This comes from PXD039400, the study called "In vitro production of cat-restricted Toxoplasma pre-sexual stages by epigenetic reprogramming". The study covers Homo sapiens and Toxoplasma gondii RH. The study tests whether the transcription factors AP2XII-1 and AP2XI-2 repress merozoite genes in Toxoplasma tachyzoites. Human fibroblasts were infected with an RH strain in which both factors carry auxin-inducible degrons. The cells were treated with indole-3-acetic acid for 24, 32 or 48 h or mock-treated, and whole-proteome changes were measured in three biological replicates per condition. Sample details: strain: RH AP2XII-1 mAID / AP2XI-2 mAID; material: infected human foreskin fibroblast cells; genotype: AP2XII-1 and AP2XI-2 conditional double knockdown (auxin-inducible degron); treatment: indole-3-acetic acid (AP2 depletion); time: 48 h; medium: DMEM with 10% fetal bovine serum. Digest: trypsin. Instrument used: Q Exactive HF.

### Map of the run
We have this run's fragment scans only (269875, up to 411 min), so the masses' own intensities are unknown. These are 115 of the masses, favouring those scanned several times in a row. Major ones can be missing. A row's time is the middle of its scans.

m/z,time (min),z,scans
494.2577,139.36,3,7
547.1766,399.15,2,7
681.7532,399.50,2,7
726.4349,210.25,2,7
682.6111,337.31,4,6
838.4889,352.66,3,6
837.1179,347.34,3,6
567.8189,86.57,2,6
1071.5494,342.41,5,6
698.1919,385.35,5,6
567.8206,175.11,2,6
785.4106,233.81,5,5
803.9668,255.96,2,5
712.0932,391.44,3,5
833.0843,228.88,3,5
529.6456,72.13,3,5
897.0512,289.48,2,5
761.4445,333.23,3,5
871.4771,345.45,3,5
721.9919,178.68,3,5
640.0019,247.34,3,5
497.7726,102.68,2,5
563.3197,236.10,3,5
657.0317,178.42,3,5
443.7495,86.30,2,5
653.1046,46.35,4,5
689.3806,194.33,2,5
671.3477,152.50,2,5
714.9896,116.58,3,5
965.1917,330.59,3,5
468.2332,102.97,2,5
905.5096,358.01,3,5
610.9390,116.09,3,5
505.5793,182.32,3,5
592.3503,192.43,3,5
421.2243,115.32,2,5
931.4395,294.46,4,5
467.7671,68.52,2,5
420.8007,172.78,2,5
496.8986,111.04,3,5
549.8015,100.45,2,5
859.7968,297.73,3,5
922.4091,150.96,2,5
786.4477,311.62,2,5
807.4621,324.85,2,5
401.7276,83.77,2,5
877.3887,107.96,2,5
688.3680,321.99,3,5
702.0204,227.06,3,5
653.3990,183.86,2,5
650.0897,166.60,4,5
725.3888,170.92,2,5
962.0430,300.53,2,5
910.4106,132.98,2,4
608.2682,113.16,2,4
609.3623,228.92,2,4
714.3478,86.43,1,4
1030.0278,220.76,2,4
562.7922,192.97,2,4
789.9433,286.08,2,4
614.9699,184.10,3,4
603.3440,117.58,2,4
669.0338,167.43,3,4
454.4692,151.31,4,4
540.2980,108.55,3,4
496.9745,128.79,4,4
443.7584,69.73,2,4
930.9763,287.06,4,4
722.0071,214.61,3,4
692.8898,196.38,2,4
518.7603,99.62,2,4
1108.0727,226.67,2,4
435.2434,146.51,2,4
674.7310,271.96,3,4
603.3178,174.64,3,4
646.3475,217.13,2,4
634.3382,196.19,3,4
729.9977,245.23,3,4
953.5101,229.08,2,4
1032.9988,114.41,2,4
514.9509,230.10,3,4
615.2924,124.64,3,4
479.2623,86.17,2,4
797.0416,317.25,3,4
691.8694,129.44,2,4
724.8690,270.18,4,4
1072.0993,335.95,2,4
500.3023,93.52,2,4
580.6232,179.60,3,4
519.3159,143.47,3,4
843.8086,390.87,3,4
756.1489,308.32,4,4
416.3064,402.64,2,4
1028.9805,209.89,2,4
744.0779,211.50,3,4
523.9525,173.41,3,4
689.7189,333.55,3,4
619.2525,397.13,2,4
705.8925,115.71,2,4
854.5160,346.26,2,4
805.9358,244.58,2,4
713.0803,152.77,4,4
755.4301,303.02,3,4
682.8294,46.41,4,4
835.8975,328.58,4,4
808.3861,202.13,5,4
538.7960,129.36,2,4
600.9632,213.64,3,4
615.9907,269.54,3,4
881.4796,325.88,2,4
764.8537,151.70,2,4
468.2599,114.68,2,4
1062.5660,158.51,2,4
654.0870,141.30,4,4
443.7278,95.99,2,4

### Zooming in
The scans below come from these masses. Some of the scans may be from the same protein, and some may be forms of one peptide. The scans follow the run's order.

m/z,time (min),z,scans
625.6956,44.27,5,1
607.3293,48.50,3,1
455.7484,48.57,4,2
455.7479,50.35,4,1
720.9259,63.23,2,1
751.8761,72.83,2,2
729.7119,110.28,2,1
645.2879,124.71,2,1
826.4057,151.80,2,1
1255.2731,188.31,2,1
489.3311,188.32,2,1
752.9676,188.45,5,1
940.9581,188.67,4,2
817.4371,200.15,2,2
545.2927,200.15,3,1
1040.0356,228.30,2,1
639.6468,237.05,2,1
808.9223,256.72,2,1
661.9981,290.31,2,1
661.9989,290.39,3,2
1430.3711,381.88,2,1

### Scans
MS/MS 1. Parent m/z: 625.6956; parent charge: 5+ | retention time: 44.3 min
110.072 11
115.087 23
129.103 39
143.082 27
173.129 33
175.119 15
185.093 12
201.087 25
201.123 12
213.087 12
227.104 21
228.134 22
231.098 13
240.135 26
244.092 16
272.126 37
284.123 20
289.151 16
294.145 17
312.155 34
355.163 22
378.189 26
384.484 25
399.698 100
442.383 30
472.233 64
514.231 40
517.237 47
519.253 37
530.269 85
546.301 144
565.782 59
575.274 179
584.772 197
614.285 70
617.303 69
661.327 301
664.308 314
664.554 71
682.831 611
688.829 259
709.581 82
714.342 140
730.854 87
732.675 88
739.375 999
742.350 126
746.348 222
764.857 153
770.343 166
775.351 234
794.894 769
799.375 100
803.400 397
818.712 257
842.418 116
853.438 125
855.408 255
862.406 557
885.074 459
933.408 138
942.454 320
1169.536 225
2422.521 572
Putative peptide: AAETVAEKEGEQSAPKNESPESGHDATAQR
Reliability: 90%
Source protein: Immune mapped protein 2 N-terminal domain-containing protein (BN1205_023360, A0A0F7V463, Toxoplasma gondii)
Matched peaks: {"immonium H": 110.072, "a2": 115.087, "b2": 143.082, "y1": 175.119, "b3": 272.126, "b4-18": 355.163, "y7(2+)": 399.698, "b5": 472.233, "y5": 546.301, "y16(3+)": 575.274, "y11(2+)": 584.772, "y6": 661.327, "y21(3+)": 732.675, "y8": 855.408, "y16(2+)": 862.406, "y25(3+)": 885.074, "y9": 942.454}

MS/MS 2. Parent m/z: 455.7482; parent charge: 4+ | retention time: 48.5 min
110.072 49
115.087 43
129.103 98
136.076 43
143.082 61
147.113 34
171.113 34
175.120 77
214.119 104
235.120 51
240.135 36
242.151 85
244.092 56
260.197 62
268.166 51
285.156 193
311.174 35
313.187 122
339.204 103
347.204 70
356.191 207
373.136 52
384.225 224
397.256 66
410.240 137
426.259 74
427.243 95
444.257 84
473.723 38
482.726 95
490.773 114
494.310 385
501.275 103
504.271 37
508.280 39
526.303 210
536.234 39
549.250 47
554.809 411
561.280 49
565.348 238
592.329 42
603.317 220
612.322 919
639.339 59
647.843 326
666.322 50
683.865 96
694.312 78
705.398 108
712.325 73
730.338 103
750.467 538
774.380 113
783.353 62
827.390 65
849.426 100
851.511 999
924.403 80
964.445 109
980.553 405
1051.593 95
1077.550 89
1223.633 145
Putative peptide: AAVAAAAAN[+0.9840]GAETGKAPHLK
Reliability: 90%
Source protein: Immune mapped protein 2 N-terminal domain-containing protein (BN1205_023360, A0A0F7V463, Toxoplasma gondii)
Matched peaks: {"immonium H": 110.072, "a2": 115.087, "y1-18": 129.103, "b2": 143.082, "y1": 147.113, "int(AV)": 171.113, "int(AAA)": 214.119, "int(PH)": 235.120, "b3": 242.151, "int(AN[+0.9840]G)": 244.092, "y2": 260.197, "int(AAAA)": 285.156, "b4": 313.187, "int(N[+0.9840]GAE)": 373.136, "b5": 384.225, "y3": 397.256, "y8(2+)": 426.259, "y4": 494.310, "b7": 526.303, "y11(2+)": 554.809, "y5": 565.348, "y12-18(2+)": 603.317, "y12(2+)": 612.322, "y13(2+)": 647.843, "y7": 750.467, "y8": 851.511, "y9": 980.553, "y10": 1051.593, "y12": 1223.633}

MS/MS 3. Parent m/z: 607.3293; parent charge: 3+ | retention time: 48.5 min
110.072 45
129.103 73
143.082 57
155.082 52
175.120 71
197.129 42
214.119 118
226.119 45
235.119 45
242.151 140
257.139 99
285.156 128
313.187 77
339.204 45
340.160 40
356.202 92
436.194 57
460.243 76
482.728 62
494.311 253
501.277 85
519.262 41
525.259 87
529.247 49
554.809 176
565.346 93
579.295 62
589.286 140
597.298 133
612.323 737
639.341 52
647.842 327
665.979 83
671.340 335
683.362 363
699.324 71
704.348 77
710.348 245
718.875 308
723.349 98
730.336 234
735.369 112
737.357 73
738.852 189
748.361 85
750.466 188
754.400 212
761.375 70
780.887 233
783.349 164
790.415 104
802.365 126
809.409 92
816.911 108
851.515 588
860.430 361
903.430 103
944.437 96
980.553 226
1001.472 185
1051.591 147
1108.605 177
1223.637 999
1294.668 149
Same neutral mass as scan 2, in a different charge state and at about the same time. Recurring here: scan 2's y7, y8, y9, y10, y11(2+), y12, y12(2+) and y13(2+).
Putative peptide: AAVAAAAAN[+0.9840]GAETGKAPHLK
Reliability: 99%
Source protein: Immune mapped protein 2 N-terminal domain-containing protein (BN1205_023360, A0A0F7V463, Toxoplasma gondii)
Matched peaks: {"immonium H": 110.072, "y1-18": 129.103, "b2": 143.082, "int(AAA)": 214.119, "int(PH)": 235.119, "b3": 242.151, "int(AAAA)": 285.156, "b4": 313.187, "y4": 494.311, "y11(2+)": 554.809, "y5": 565.346, "y12(2+)": 612.323, "y13(2+)": 647.842, "y14(2+)": 683.362, "y15(2+)": 718.875, "y7": 750.466, "y16(2+)": 754.400, "b18(2+)": 780.887, "y8": 851.515, "y9": 980.553, "y10": 1051.591, "y11": 1108.605, "y12": 1223.637, "y13": 1294.668}

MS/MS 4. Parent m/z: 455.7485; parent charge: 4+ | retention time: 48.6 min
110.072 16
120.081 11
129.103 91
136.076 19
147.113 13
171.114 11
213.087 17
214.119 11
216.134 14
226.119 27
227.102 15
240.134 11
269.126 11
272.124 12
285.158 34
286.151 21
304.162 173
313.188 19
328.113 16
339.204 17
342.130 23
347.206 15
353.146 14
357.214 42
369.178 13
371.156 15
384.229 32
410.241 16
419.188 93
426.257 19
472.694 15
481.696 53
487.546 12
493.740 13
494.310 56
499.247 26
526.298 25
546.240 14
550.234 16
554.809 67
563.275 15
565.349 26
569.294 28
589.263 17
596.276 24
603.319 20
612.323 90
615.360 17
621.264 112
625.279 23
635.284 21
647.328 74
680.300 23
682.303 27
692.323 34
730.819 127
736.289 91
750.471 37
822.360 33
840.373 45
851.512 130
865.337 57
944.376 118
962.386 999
The same neutral mass as scan 3, in a different charge state and at about the same time. Shared peaks include that scan's b4, y4, y5, y7, y8, y11(2+) and y12(2+).
Putative peptide: AAVAAAAAN[+0.9840]GAETGKAPHLK
Reliability: 90%
Source protein: Immune mapped protein 2 N-terminal domain-containing protein (BN1205_023360, A0A0F7V463, Toxoplasma gondii)
Matched peaks: {"immonium H": 110.072, "y1-18": 129.103, "y1": 147.113, "b4": 313.188, "b5": 384.229, "y8(2+)": 426.257, "y4": 494.310, "b7": 526.298, "y11(2+)": 554.809, "y5": 565.349, "y12-18(2+)": 603.319, "y12(2+)": 612.323, "y7": 750.471, "y8": 851.512}

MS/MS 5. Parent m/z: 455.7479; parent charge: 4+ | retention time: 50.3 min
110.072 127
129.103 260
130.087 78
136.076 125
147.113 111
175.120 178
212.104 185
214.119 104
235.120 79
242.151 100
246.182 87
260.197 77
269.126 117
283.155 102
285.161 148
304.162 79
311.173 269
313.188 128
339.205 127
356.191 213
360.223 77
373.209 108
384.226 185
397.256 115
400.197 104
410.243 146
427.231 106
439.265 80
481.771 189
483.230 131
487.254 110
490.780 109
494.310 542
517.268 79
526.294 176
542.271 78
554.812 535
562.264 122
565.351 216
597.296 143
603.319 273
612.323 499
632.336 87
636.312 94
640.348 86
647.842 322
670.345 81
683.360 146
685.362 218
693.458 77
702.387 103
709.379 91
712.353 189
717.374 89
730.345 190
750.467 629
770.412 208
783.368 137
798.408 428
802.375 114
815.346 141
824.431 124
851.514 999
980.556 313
Same precursor as scan 2, but 2 min later. Recurring here: that scan's y4, y5, y7, y8, y9, y11(2+), y12(2+) and y13(2+).
Putative peptide: AAVAAAAAN[+0.9840]GAETGKAPHLK
Reliability: 99%
Source protein: Immune mapped protein 2 N-terminal domain-containing protein (BN1205_023360, A0A0F7V463, Toxoplasma gondii)
Matched peaks: {"immonium H": 110.072, "y1-18": 129.103, "y1-17": 130.087, "y1": 147.113, "int(AAA)": 214.119, "int(PH)": 235.120, "b3": 242.151, "y2": 260.197, "b4": 313.188, "b5": 384.226, "y3": 397.256, "y9-18(2+)": 481.771, "y9(2+)": 490.780, "y4": 494.310, "b7": 526.294, "y11(2+)": 554.812, "y5": 565.351, "y12-18(2+)": 603.319, "y12(2+)": 612.323, "y13(2+)": 647.842, "y14(2+)": 683.360, "y7": 750.467, "y8": 851.514, "y9": 980.556}

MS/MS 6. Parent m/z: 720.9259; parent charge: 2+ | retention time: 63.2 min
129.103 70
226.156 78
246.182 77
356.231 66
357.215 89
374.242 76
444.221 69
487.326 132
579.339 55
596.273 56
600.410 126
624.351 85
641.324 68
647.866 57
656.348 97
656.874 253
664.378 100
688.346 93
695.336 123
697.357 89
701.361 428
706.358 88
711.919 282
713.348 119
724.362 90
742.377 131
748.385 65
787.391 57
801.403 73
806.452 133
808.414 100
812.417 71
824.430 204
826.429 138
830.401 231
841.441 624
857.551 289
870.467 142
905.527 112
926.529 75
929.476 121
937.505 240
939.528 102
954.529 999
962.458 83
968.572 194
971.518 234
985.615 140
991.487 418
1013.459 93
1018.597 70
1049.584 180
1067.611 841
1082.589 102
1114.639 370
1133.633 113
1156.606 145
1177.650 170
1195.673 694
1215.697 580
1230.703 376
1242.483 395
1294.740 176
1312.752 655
Putative peptide: KPTEQGTVLLQVK
Reliability: 99%
Source protein: Immune mapped protein 2 N-terminal domain-containing protein (BN1205_023360, A0A0F7V463, Toxoplasma gondii)
Matched peaks: {"y1-18": 129.103, "b2": 226.156, "y2": 246.182, "y3-18": 356.231, "y3-17": 357.215, "y3": 374.242, "y4": 487.326, "y5": 600.410, "b6": 641.324, "b12(2+)": 647.866, "y12(2+)": 656.874, "precursor-18(2+)": 711.919, "b7-18": 724.362, "b7": 742.377, "b8": 841.441, "y8": 857.551, "a9": 926.529, "b9-17": 937.505, "b9": 954.529, "y9-17": 968.572, "y9": 985.615, "b10": 1067.611, "y10": 1114.639, "b11-18": 1177.650, "b11": 1195.673, "y11": 1215.697, "b12": 1294.740, "y12": 1312.752}

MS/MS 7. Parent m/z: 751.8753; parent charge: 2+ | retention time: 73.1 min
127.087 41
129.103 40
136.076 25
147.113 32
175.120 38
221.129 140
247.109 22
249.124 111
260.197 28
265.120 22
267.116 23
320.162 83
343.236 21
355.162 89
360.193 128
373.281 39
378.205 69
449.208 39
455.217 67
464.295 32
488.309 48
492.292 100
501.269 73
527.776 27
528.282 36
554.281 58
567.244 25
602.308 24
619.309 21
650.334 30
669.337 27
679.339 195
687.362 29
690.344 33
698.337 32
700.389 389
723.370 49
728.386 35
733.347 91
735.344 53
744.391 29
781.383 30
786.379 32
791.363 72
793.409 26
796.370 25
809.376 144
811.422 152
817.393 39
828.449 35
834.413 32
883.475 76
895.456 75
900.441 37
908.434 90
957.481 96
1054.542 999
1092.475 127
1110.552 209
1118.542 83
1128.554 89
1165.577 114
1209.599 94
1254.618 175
Putative peptide: TFAEPEQPDIEVK
Reliability: 99%
Source protein: Immune mapped protein 2 N-terminal domain-containing protein (BN1205_023360, A0A0F7V463, Toxoplasma gondii)
Matched peaks: {"y1-18": 129.103, "y1": 147.113, "a2": 221.129, "b2": 249.124, "b3": 320.162, "int(PEQ)": 355.162, "b4": 449.208, "int(PDIE)": 455.217, "y4": 488.309, "y9(2+)": 527.776, "int(PDIEV)": 554.281, "int(PEQPD)": 567.244, "y6": 700.389, "y7-17": 811.422, "y7": 828.449, "y9": 1054.542, "y10-18": 1165.577, "y11": 1254.618}

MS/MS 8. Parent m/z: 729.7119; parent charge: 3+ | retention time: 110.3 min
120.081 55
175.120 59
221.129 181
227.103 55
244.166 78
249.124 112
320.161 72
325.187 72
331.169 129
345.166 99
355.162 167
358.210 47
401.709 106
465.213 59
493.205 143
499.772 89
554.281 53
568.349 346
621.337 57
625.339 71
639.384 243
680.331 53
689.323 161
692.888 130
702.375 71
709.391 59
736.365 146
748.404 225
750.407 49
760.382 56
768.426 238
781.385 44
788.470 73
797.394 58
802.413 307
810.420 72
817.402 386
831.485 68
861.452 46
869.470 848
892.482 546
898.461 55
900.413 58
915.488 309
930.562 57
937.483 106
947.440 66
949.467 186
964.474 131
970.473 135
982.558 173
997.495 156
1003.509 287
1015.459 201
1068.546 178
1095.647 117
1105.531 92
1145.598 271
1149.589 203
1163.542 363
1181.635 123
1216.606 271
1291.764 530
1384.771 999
Against scan 7, this peptide measures about 684.38 Da heavier. Recurring here: that scan's b2 and b3. Moved by the same mass: scan 7's y6 to 1384.771 (y13 here).
Putative peptide: TFAEPEQPDIEVKDTVAIGK
Reliability: 90%
Source protein: Immune mapped protein 2 N-terminal domain-containing protein (BN1205_023360, A0A0F7V463, Toxoplasma gondii)
Matched peaks: {"immonium F": 120.081, "a2": 221.129, "y5(2+)": 244.166, "b2": 249.124, "b3": 320.161, "y13(2+)": 692.888, "y14-17(2+)": 748.404, "y16-17(2+)": 861.452, "b8": 900.413, "y9": 930.562, "y13": 1384.771}
Probably mixed in: FFC[+57.0215]SVGEDELVR/2 at m/z 729.34, with y1 175.120, y6 760.382, y7 817.402, y9 1003.509, y10 1163.542

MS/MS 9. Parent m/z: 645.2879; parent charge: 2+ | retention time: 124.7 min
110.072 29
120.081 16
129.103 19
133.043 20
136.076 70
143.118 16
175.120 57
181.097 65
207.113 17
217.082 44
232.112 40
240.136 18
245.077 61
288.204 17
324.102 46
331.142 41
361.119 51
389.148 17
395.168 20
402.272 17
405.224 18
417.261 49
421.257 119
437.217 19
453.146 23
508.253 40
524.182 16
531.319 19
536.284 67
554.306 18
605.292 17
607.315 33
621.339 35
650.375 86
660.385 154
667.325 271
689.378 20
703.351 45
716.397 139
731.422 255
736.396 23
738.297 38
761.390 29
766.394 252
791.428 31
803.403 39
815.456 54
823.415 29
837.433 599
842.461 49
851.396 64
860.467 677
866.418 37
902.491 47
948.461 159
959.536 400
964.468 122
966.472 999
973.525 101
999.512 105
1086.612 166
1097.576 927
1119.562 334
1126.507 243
Putative peptide: YC[+57.0215]EAVMDFVR
Reliability: 99%
Source protein: Immune mapped protein 2 N-terminal domain-containing protein (BN1205_023360, A0A0F7V463, Toxoplasma gondii)
Matched peaks: {"immonium F": 120.081, "immonium C(cam)": 133.043, "immonium Y": 136.076, "y1": 175.120, "b2": 324.102, "int(C[+57.0215]EA)": 361.119, "y3": 421.257, "b3": 453.146, "b4": 524.182, "y4": 536.284, "y5": 667.325, "y6": 766.394, "y7": 837.433, "y8-18": 948.461, "y8": 966.472, "y9": 1126.507}

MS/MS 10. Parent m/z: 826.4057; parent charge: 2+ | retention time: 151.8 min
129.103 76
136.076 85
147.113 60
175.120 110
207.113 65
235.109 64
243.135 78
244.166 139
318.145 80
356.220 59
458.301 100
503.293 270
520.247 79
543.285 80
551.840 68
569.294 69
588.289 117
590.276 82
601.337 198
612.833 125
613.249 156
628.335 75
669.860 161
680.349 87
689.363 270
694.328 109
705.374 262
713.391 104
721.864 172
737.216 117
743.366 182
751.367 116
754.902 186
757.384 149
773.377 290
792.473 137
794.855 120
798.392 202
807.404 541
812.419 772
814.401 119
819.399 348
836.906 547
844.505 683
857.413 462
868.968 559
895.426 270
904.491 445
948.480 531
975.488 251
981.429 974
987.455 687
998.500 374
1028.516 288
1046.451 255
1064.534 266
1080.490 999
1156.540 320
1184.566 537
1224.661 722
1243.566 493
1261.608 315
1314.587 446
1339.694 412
Putative peptide: not identified

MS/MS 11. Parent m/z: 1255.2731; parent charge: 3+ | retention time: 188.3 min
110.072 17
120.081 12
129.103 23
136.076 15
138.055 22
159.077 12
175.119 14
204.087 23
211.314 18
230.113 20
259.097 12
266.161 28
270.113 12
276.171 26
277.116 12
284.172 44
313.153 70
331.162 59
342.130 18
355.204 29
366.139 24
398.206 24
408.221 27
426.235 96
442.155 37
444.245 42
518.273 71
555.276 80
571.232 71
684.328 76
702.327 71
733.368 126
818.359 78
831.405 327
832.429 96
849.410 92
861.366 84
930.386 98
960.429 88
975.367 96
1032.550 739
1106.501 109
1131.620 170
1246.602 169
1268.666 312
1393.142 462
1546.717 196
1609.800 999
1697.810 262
Putative peptide: SAATIEEFKPGDGDGAYLLESPEDHVSLVSQYAHK with an M+3 precursor
Reliability: 99%
Source protein: Immune mapped protein 2 N-terminal domain-containing protein (BN1205_023360, A0A0F7V463, Toxoplasma gondii)
Matched peaks: {"immonium H": 110.072, "immonium F": 120.081, "y1-18": 129.103, "immonium Y": 136.076, "b2": 159.077, "b3": 230.113, "y2-18": 266.161, "int(FK)": 276.171, "int(EF)": 277.116, "y2": 284.172, "b4-18": 313.153, "b4": 331.162, "int(PED)": 342.130, "y3": 355.204, "int(KPGD)": 398.206, "b5-18": 426.235, "int(PGDGD)": 442.155, "b5": 444.245, "y4": 518.273, "b6-18": 555.276, "b7-18": 684.328, "b7": 702.327, "y6": 733.368, "b8-18": 831.405, "y7": 832.429, "b8": 849.410, "y9": 1032.550, "y10": 1131.620, "b12": 1246.602, "y11": 1268.666, "b16": 1546.717, "y14": 1609.800}

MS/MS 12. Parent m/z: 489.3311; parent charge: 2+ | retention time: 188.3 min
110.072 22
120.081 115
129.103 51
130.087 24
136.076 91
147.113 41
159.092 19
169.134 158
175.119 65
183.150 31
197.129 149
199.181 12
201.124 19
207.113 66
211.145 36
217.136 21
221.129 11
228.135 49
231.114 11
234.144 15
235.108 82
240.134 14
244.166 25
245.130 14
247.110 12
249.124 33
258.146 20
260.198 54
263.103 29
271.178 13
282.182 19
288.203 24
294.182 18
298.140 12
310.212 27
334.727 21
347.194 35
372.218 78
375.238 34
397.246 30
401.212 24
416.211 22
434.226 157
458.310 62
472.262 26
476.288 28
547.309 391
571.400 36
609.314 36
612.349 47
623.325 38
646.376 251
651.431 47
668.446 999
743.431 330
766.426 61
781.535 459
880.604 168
Putative peptide: PVLPLAVLR
Reliability: 99%
Source protein: Uncharacterized protein (BN1205_065190, V5BA46, Toxoplasma gondii)
Matched peaks: {"a2": 169.134, "y1": 175.119, "int(LP-28)": 183.150, "b2": 197.129, "int(LP)": 211.145, "y2-17": 271.178, "int(PLA)": 282.182, "y2": 288.203, "b3": 310.212, "y6(2+)": 334.727, "y4": 458.310, "y5": 571.400, "y6": 668.446, "y7": 781.535, "y8": 880.604}

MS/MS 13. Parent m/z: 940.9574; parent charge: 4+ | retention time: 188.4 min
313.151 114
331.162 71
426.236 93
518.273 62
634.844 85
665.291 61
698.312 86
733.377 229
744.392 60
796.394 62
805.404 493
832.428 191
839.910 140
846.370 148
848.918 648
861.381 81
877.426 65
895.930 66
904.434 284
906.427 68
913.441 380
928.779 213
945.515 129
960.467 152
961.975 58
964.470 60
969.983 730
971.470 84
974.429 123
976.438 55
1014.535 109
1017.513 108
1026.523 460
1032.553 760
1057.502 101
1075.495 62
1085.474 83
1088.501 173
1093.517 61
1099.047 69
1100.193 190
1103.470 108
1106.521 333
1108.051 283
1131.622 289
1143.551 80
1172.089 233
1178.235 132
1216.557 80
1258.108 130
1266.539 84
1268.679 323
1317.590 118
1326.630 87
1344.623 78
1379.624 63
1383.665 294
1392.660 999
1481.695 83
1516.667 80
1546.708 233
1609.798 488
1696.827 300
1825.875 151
Putative peptide: SAATIEEFKPGDGDGAYLLESPEDHVSLVSQYAHK
Reliability: 99%
Source protein: Immune mapped protein 2 N-terminal domain-containing protein (BN1205_023360, A0A0F7V463, Toxoplasma gondii)
Matched peaks: {"b4-18": 313.151, "b4": 331.162, "b5-18": 426.236, "y4": 518.273, "y11(2+)": 634.844, "int(PEDHVS)": 665.291, "y14-18(2+)": 796.394, "y14(2+)": 805.404, "y7": 832.428, "y15-18(2+)": 839.910, "b17-18(2+)": 846.370, "y15(2+)": 848.918, "y24(3+)": 877.426, "y16-18(2+)": 904.434, "y16(2+)": 913.441, "y26(3+)": 928.779, "y8": 945.515, "b9-17": 960.467, "y17(2+)": 969.983, "y27(3+)": 971.470, "y9-18": 1014.535, "y18-18(2+)": 1017.513, "y18(2+)": 1026.523, "y9": 1032.553, "y19-18(2+)": 1099.047, "y30(3+)": 1106.521, "y19(2+)": 1108.051, "y10": 1131.622, "y21(2+)": 1172.089, "y23(2+)": 1258.108, "y11": 1268.679, "y26-18(2+)": 1383.665, "y26(2+)": 1392.660, "b16": 1546.708, "y14": 1609.798, "y15": 1696.827, "y16": 1825.875}

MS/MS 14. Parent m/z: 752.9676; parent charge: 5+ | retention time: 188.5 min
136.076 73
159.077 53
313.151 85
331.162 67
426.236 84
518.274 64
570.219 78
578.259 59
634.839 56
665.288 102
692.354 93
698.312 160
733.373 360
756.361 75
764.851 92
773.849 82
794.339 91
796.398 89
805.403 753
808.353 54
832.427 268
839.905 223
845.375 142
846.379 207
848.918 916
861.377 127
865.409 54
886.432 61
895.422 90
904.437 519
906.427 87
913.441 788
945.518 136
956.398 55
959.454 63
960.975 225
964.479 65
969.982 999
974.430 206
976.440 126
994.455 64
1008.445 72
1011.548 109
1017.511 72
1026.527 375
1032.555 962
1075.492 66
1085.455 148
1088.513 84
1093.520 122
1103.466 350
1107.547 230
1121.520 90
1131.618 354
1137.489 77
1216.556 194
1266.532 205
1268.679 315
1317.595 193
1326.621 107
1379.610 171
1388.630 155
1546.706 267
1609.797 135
Same neutral mass as scan 13, in a different charge state and at about the same time. Shared peaks include that scan's y11, y11(2+), y14, y14(2+), y15(2+), y16(2+), y17(2+) and y18(2+).
Putative peptide: SAATIEEFKPGDGDGAYLLESPEDHVSLVSQYAHK
Reliability: 90%
Source protein: Immune mapped protein 2 N-terminal domain-containing protein (BN1205_023360, A0A0F7V463, Toxoplasma gondii)
Matched peaks: {"immonium Y": 136.076, "b2": 159.077, "b4-18": 313.151, "b4": 331.162, "b5-18": 426.236, "y4": 518.274, "int(PEDHV)": 578.259, "y11(2+)": 634.839, "int(PEDHVS)": 665.288, "y12(2+)": 692.354, "b16-18(2+)": 764.851, "b16(2+)": 773.849, "y14-18(2+)": 796.398, "y14(2+)": 805.403, "y7": 832.427, "b17-18(2+)": 846.379, "y15(2+)": 848.918, "y16-18(2+)": 904.437, "y16(2+)": 913.441, "y8": 945.518, "y17-18(2+)": 960.975, "y17(2+)": 969.982, "y18-18(2+)": 1017.511, "y18(2+)": 1026.527, "y9": 1032.555, "y10": 1131.618, "y11": 1268.679, "b16": 1546.706, "y14": 1609.797}

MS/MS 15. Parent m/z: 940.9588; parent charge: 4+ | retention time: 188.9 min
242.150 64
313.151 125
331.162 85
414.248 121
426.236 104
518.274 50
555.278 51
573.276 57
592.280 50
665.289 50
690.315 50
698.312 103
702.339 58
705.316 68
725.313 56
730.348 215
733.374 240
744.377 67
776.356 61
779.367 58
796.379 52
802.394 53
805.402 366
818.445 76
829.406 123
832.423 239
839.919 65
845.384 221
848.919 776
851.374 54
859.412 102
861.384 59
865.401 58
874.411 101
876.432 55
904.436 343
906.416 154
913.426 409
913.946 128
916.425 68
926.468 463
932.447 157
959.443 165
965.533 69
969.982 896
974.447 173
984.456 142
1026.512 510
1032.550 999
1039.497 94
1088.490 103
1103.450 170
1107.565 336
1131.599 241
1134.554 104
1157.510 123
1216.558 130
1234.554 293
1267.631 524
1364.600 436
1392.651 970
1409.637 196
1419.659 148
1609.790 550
The same neutral mass as scan 14, in a different charge state and at about the same time. Recurring here: scan 14's y9, y10, y14, y14(2+), y15(2+), y16(2+), y17(2+) and y18(2+).
Putative peptide: SAATIEEFKPGDGDGAYLLESPEDHVSLVSQYAHK
Reliability: 90%
Source protein: Immune mapped protein 2 N-terminal domain-containing protein (BN1205_023360, A0A0F7V463, Toxoplasma gondii)
Matched peaks: {"b4-18": 313.151, "b4": 331.162, "b5-18": 426.236, "y4": 518.274, "b6-18": 555.278, "int(PEDHVS)": 665.289, "b7": 702.339, "y6": 733.374, "y14(2+)": 805.402, "y7": 832.423, "y15-18(2+)": 839.919, "y15(2+)": 848.919, "y16-18(2+)": 904.436, "y16(2+)": 913.426, "y17(2+)": 969.982, "y18(2+)": 1026.512, "y9": 1032.550, "y10": 1131.599, "y20-18(2+)": 1134.554, "y26(2+)": 1392.651, "y14": 1609.790}

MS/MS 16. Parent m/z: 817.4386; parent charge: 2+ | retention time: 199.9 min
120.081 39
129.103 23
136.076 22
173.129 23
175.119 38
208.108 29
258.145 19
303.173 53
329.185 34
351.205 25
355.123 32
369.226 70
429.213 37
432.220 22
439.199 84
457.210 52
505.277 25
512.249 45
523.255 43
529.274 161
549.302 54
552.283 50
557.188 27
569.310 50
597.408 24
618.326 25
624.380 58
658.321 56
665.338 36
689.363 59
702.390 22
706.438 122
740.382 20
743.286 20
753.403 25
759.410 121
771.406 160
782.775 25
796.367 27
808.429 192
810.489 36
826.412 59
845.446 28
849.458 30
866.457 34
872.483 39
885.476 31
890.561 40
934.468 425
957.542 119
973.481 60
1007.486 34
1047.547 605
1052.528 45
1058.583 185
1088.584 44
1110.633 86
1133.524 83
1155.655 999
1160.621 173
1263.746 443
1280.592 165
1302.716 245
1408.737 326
Putative peptide: QPFTILYLEPEQR
Reliability: 99%
Source protein: Immune mapped protein 2 N-terminal domain-containing protein (BN1205_023360, A0A0F7V463, Toxoplasma gondii)
Matched peaks: {"immonium F": 120.081, "immonium Y": 136.076, "y1": 175.119, "b2-18": 208.108, "y2": 303.173, "y3": 432.220, "b4-17": 457.210, "y4-17": 512.249, "y4": 529.274, "b5-18": 569.310, "y5": 658.321, "y12(2+)": 753.403, "y6": 771.406, "precursor-18(2+)": 808.429, "b7-18": 845.446, "y7": 934.468, "y8": 1047.547, "b9-17": 1088.584, "y9": 1160.621, "y11": 1408.737}
Probably mixed in: SSGVFPTFSVAAIPPR/2 at m/z 816.95, with y3 369.226, y6 624.380, y8 810.489, y11 1155.655, y12 1302.716

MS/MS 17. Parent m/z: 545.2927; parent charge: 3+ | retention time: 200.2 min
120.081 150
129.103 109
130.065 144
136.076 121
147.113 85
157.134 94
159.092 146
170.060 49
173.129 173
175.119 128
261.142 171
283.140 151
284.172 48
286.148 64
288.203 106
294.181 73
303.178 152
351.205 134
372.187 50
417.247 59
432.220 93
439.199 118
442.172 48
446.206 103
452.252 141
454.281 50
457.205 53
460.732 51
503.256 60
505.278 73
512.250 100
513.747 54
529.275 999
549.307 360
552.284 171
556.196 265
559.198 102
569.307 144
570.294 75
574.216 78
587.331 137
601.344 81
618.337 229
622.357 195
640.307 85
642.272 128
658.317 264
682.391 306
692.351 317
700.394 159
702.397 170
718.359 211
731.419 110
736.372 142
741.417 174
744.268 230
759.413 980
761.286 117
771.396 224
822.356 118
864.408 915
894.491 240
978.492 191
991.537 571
Same neutral mass as scan 16, at another charge and at about the same time. Shared peaks include that scan's y1, y2, y3, y4, y5 and y6.
Putative peptide: QPFTILYLEPEQR
Reliability: 99%
Source protein: Immune mapped protein 2 N-terminal domain-containing protein (BN1205_023360, A0A0F7V463, Toxoplasma gondii)
Matched peaks: {"immonium F": 120.081, "immonium Y": 136.076, "y1": 175.119, "y2-17": 286.148, "y2": 303.178, "y3": 432.220, "b4-17": 457.205, "y4-17": 512.250, "y4": 529.275, "b5-18": 569.307, "b5-17": 570.294, "y5-18": 640.307, "y5": 658.317, "b6-18": 682.391, "b6": 700.394, "y6": 771.396}
Probably mixed in: QGDTGDWIGTFLGHK/3 at m/z 544.60, with y1 147.113, y2 284.172, y4 454.281, y5 601.344, y6 702.397, y7 759.413

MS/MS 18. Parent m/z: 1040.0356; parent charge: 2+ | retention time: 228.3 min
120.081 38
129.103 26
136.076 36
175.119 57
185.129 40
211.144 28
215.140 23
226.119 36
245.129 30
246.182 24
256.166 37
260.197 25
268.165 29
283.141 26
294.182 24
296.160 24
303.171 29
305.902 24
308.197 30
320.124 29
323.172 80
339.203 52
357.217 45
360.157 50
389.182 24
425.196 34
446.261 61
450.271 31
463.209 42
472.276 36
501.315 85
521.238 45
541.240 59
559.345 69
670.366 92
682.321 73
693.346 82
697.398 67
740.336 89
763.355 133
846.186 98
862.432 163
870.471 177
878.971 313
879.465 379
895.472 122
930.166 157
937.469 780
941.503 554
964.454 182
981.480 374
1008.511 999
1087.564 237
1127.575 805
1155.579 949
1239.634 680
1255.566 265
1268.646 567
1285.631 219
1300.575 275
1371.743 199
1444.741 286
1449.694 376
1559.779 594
Putative peptide: LAATYN[+0.9840]GFLWASSHLGEIK
Reliability: 90%
Source protein: Immune mapped protein 2 N-terminal domain-containing protein (BN1205_023360, A0A0F7V463, Toxoplasma gondii)
Matched peaks: {"immonium F": 120.081, "y1-18": 129.103, "immonium Y": 136.076, "b2": 185.129, "b3": 256.166, "y2": 260.197, "int(N[+0.9840]GF)": 320.124, "b4-18": 339.203, "b4": 357.217, "y4": 446.261, "y5": 559.345, "y8": 870.471, "y9": 941.503, "y10": 1127.575, "y13": 1444.741, "y14": 1559.779}

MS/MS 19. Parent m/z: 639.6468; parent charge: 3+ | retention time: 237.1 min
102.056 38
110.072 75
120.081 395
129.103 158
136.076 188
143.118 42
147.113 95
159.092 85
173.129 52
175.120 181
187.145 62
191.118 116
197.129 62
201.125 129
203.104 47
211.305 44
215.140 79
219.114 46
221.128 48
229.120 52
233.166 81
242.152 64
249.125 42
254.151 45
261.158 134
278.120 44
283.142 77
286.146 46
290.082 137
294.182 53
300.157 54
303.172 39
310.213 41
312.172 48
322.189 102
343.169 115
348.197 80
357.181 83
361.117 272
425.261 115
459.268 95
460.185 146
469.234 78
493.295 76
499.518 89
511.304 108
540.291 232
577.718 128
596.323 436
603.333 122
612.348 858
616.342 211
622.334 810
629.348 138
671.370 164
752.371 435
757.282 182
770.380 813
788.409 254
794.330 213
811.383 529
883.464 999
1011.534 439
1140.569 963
Putative peptide: AFC[+57.0215]EAVVEQLETDLHR
Reliability: 99%
Source protein: Uncharacterized protein (BN1205_065190, V5BA46, Toxoplasma gondii)
Matched peaks: {"immonium E": 102.056, "immonium H": 110.072, "immonium F": 120.081, "y1": 175.120, "a2": 191.118, "b2": 219.114, "int(EAV)": 300.157, "int(C[+57.0215]EA)": 361.117, "y3": 425.261, "int(C[+57.0215]EAV)": 460.185, "y4": 540.291, "y6-18": 752.371, "y6": 770.380, "y7": 883.464, "y8": 1011.534, "y9": 1140.569}

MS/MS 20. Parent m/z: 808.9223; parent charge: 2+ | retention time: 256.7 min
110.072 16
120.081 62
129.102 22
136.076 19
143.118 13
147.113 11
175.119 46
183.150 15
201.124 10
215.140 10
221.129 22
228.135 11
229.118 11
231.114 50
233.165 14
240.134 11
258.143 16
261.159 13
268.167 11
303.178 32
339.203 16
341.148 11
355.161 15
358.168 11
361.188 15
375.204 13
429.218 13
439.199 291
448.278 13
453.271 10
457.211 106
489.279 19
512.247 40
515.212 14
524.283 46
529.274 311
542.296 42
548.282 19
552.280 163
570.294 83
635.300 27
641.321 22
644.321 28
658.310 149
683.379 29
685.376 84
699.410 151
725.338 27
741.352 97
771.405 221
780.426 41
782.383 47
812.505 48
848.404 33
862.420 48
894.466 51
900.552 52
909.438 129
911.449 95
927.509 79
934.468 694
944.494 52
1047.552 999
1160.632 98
Relative to scan 17, the neutral mass is about 17.03 Da lighter. Recurring here: scan 17's y1, y2, y4, y5 and y6. Shifted by that mass: that scan's b6 to 683.379.
Putative peptide: [-17.0265]-QPFTILYLEPEQR
Reliability: 99%
Source protein: Immune mapped protein 2 N-terminal domain-containing protein (BN1205_023360, A0A0F7V463, Toxoplasma gondii)
Matched peaks: {"immonium F": 120.081, "immonium Y": 136.076, "y1": 175.119, "int(TI)": 215.140, "y2": 303.178, "int(PEQ)": 355.161, "a4": 429.218, "b4-18": 439.199, "b4": 457.211, "y4-17": 512.247, "y8(2+)": 524.283, "y4": 529.274, "a5": 542.296, "b5-18": 552.280, "b5": 570.294, "y5": 658.310, "b6": 683.379, "y6": 771.405, "y7": 934.468, "y8": 1047.552, "y9": 1160.632}

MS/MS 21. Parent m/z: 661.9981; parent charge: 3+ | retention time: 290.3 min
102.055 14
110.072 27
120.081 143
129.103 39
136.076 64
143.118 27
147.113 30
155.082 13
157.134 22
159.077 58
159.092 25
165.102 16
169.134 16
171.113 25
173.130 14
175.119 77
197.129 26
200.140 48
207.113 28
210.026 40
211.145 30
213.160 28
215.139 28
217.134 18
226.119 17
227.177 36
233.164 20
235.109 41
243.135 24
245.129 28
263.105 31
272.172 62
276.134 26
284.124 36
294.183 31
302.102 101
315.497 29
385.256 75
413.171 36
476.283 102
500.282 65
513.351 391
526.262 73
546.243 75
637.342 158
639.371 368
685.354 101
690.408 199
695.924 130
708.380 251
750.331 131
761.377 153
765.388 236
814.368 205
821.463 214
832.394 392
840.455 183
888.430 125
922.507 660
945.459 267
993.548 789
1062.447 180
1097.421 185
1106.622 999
Putative peptide: DADFQDSVLATLAHDIPR
Reliability: 99%
Source protein: Uncharacterized protein (BN1205_050850, B9Q3B8, Toxoplasma gondii)
Matched peaks: {"immonium H": 110.072, "immonium F": 120.081, "a2": 159.077, "y1": 175.119, "int(TL-18)": 197.129, "int(IP)": 211.145, "int(VL)": 213.160, "int(TL)": 215.139, "int(DF-28)": 235.109, "int(DF)": 263.105, "y2": 272.172, "int(FQ)": 276.134, "b3": 302.102, "y3": 385.256, "y4": 500.282, "y5": 637.342, "y6": 708.380, "y7": 821.463, "y8": 922.507, "y9": 993.548, "y10": 1106.622}

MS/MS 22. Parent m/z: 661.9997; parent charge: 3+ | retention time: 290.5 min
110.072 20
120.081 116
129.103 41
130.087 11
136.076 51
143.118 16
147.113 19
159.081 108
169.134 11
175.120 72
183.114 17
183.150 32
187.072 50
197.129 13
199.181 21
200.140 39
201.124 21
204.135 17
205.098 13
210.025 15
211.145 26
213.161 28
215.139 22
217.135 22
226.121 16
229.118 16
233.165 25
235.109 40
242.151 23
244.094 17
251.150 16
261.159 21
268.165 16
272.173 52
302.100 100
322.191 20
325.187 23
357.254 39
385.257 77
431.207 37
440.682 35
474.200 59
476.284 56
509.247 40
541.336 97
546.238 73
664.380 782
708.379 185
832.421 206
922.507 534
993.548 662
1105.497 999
The same precursor as scan 21 and at about the same time. Recurring here: that scan's b3, y1, y2, y3, y6, y8 and y9.
Putative peptide: DADFQDSVLATLAHDIPR
Reliability: 90%
Source protein: Uncharacterized protein (BN1205_050850, B9Q3B8, Toxoplasma gondii)
Matched peaks: {"immonium H": 110.072, "immonium F": 120.081, "y1": 175.120, "b2": 187.072, "y2": 272.173, "b3": 302.100, "y3": 385.257, "y6": 708.379, "y8": 922.507, "y9": 993.548}

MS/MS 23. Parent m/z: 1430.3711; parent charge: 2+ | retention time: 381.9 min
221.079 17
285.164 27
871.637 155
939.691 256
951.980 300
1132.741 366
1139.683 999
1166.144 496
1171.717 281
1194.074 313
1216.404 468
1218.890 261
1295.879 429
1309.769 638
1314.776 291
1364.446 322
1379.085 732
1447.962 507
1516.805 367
Putative peptide: no reliable match

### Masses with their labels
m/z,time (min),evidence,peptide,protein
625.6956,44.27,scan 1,AAETVAEKEGEQSAPKNESPESGHDATAQR,Immune mapped protein 2 N-terminal domain-containing protein (A0A0F7V463)
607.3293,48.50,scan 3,AAVAAAAAN[+0.9840]GAETGKAPHLK,Immune mapped protein 2 N-terminal domain-containing protein (A0A0F7V463)
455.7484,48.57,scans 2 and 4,AAVAAAAAN[+0.9840]GAETGKAPHLK,Immune mapped protein 2 N-terminal domain-containing protein (A0A0F7V463)
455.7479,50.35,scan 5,AAVAAAAAN[+0.9840]GAETGKAPHLK,Immune mapped protein 2 N-terminal domain-containing protein (A0A0F7V463)
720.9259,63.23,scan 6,KPTEQGTVLLQVK,Immune mapped protein 2 N-terminal domain-containing protein (A0A0F7V463)
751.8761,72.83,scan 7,TFAEPEQPDIEVK,Immune mapped protein 2 N-terminal domain-containing protein (A0A0F7V463)
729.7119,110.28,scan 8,TFAEPEQPDIEVKDTVAIGK,Immune mapped protein 2 N-terminal domain-containing protein (A0A0F7V463)
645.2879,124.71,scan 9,YC[+57.0215]EAVMDFVR,Immune mapped protein 2 N-terminal domain-containing protein (A0A0F7V463)
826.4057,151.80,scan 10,not assigned,-
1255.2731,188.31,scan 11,SAATIEEFKPGDGDGAYLLESPEDHVSLVSQYAHK with an M+3 precursor,Immune mapped protein 2 N-terminal domain-containing protein (A0A0F7V463)
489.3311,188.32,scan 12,PVLPLAVLR,Uncharacterized protein (V5BA46)
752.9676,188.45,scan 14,SAATIEEFKPGDGDGAYLLESPEDHVSLVSQYAHK,Immune mapped protein 2 N-terminal domain-containing protein (A0A0F7V463)
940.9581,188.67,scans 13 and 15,SAATIEEFKPGDGDGAYLLESPEDHVSLVSQYAHK,Immune mapped protein 2 N-terminal domain-containing protein (A0A0F7V463)
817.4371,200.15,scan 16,QPFTILYLEPEQR,Immune mapped protein 2 N-terminal domain-containing protein (A0A0F7V463)
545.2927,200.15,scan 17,QPFTILYLEPEQR,Immune mapped protein 2 N-terminal domain-containing protein (A0A0F7V463)
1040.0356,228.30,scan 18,LAATYN[+0.9840]GFLWASSHLGEIK,Immune mapped protein 2 N-terminal domain-containing protein (A0A0F7V463)
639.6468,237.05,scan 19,AFC[+57.0215]EAVVEQLETDLHR,Uncharacterized protein (V5BA46)
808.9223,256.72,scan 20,[-17.0265]-QPFTILYLEPEQR,Immune mapped protein 2 N-terminal domain-containing protein (A0A0F7V463)
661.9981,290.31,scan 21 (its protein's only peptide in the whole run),DADFQDSVLATLAHDIPR,Uncharacterized protein (B9Q3B8) (rests on one peptide)
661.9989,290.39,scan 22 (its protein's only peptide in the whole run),DADFQDSVLATLAHDIPR,Uncharacterized protein (B9Q3B8) (rests on one peptide)
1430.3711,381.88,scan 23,not assigned,-

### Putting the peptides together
- Scans 1, 2, 3, 4, 5, 6, 7, 8, 9, 11, 13, 14, 15, 16, 17, 18 and 20: 9 peptides of Immune mapped protein 2 N-terminal domain-containing protein (BN1205_023360, A0A0F7V463, Toxoplasma gondii). These scans cover residues 36-55, 66-113, 151-212 and 222-251 of its 314 residues.
- Scans 12 and 19: 2 peptides of Uncharacterized protein (BN1205_065190, V5BA46, Toxoplasma gondii). These scans cover residues 629-637 and 2055-2070 of its 2092 residues.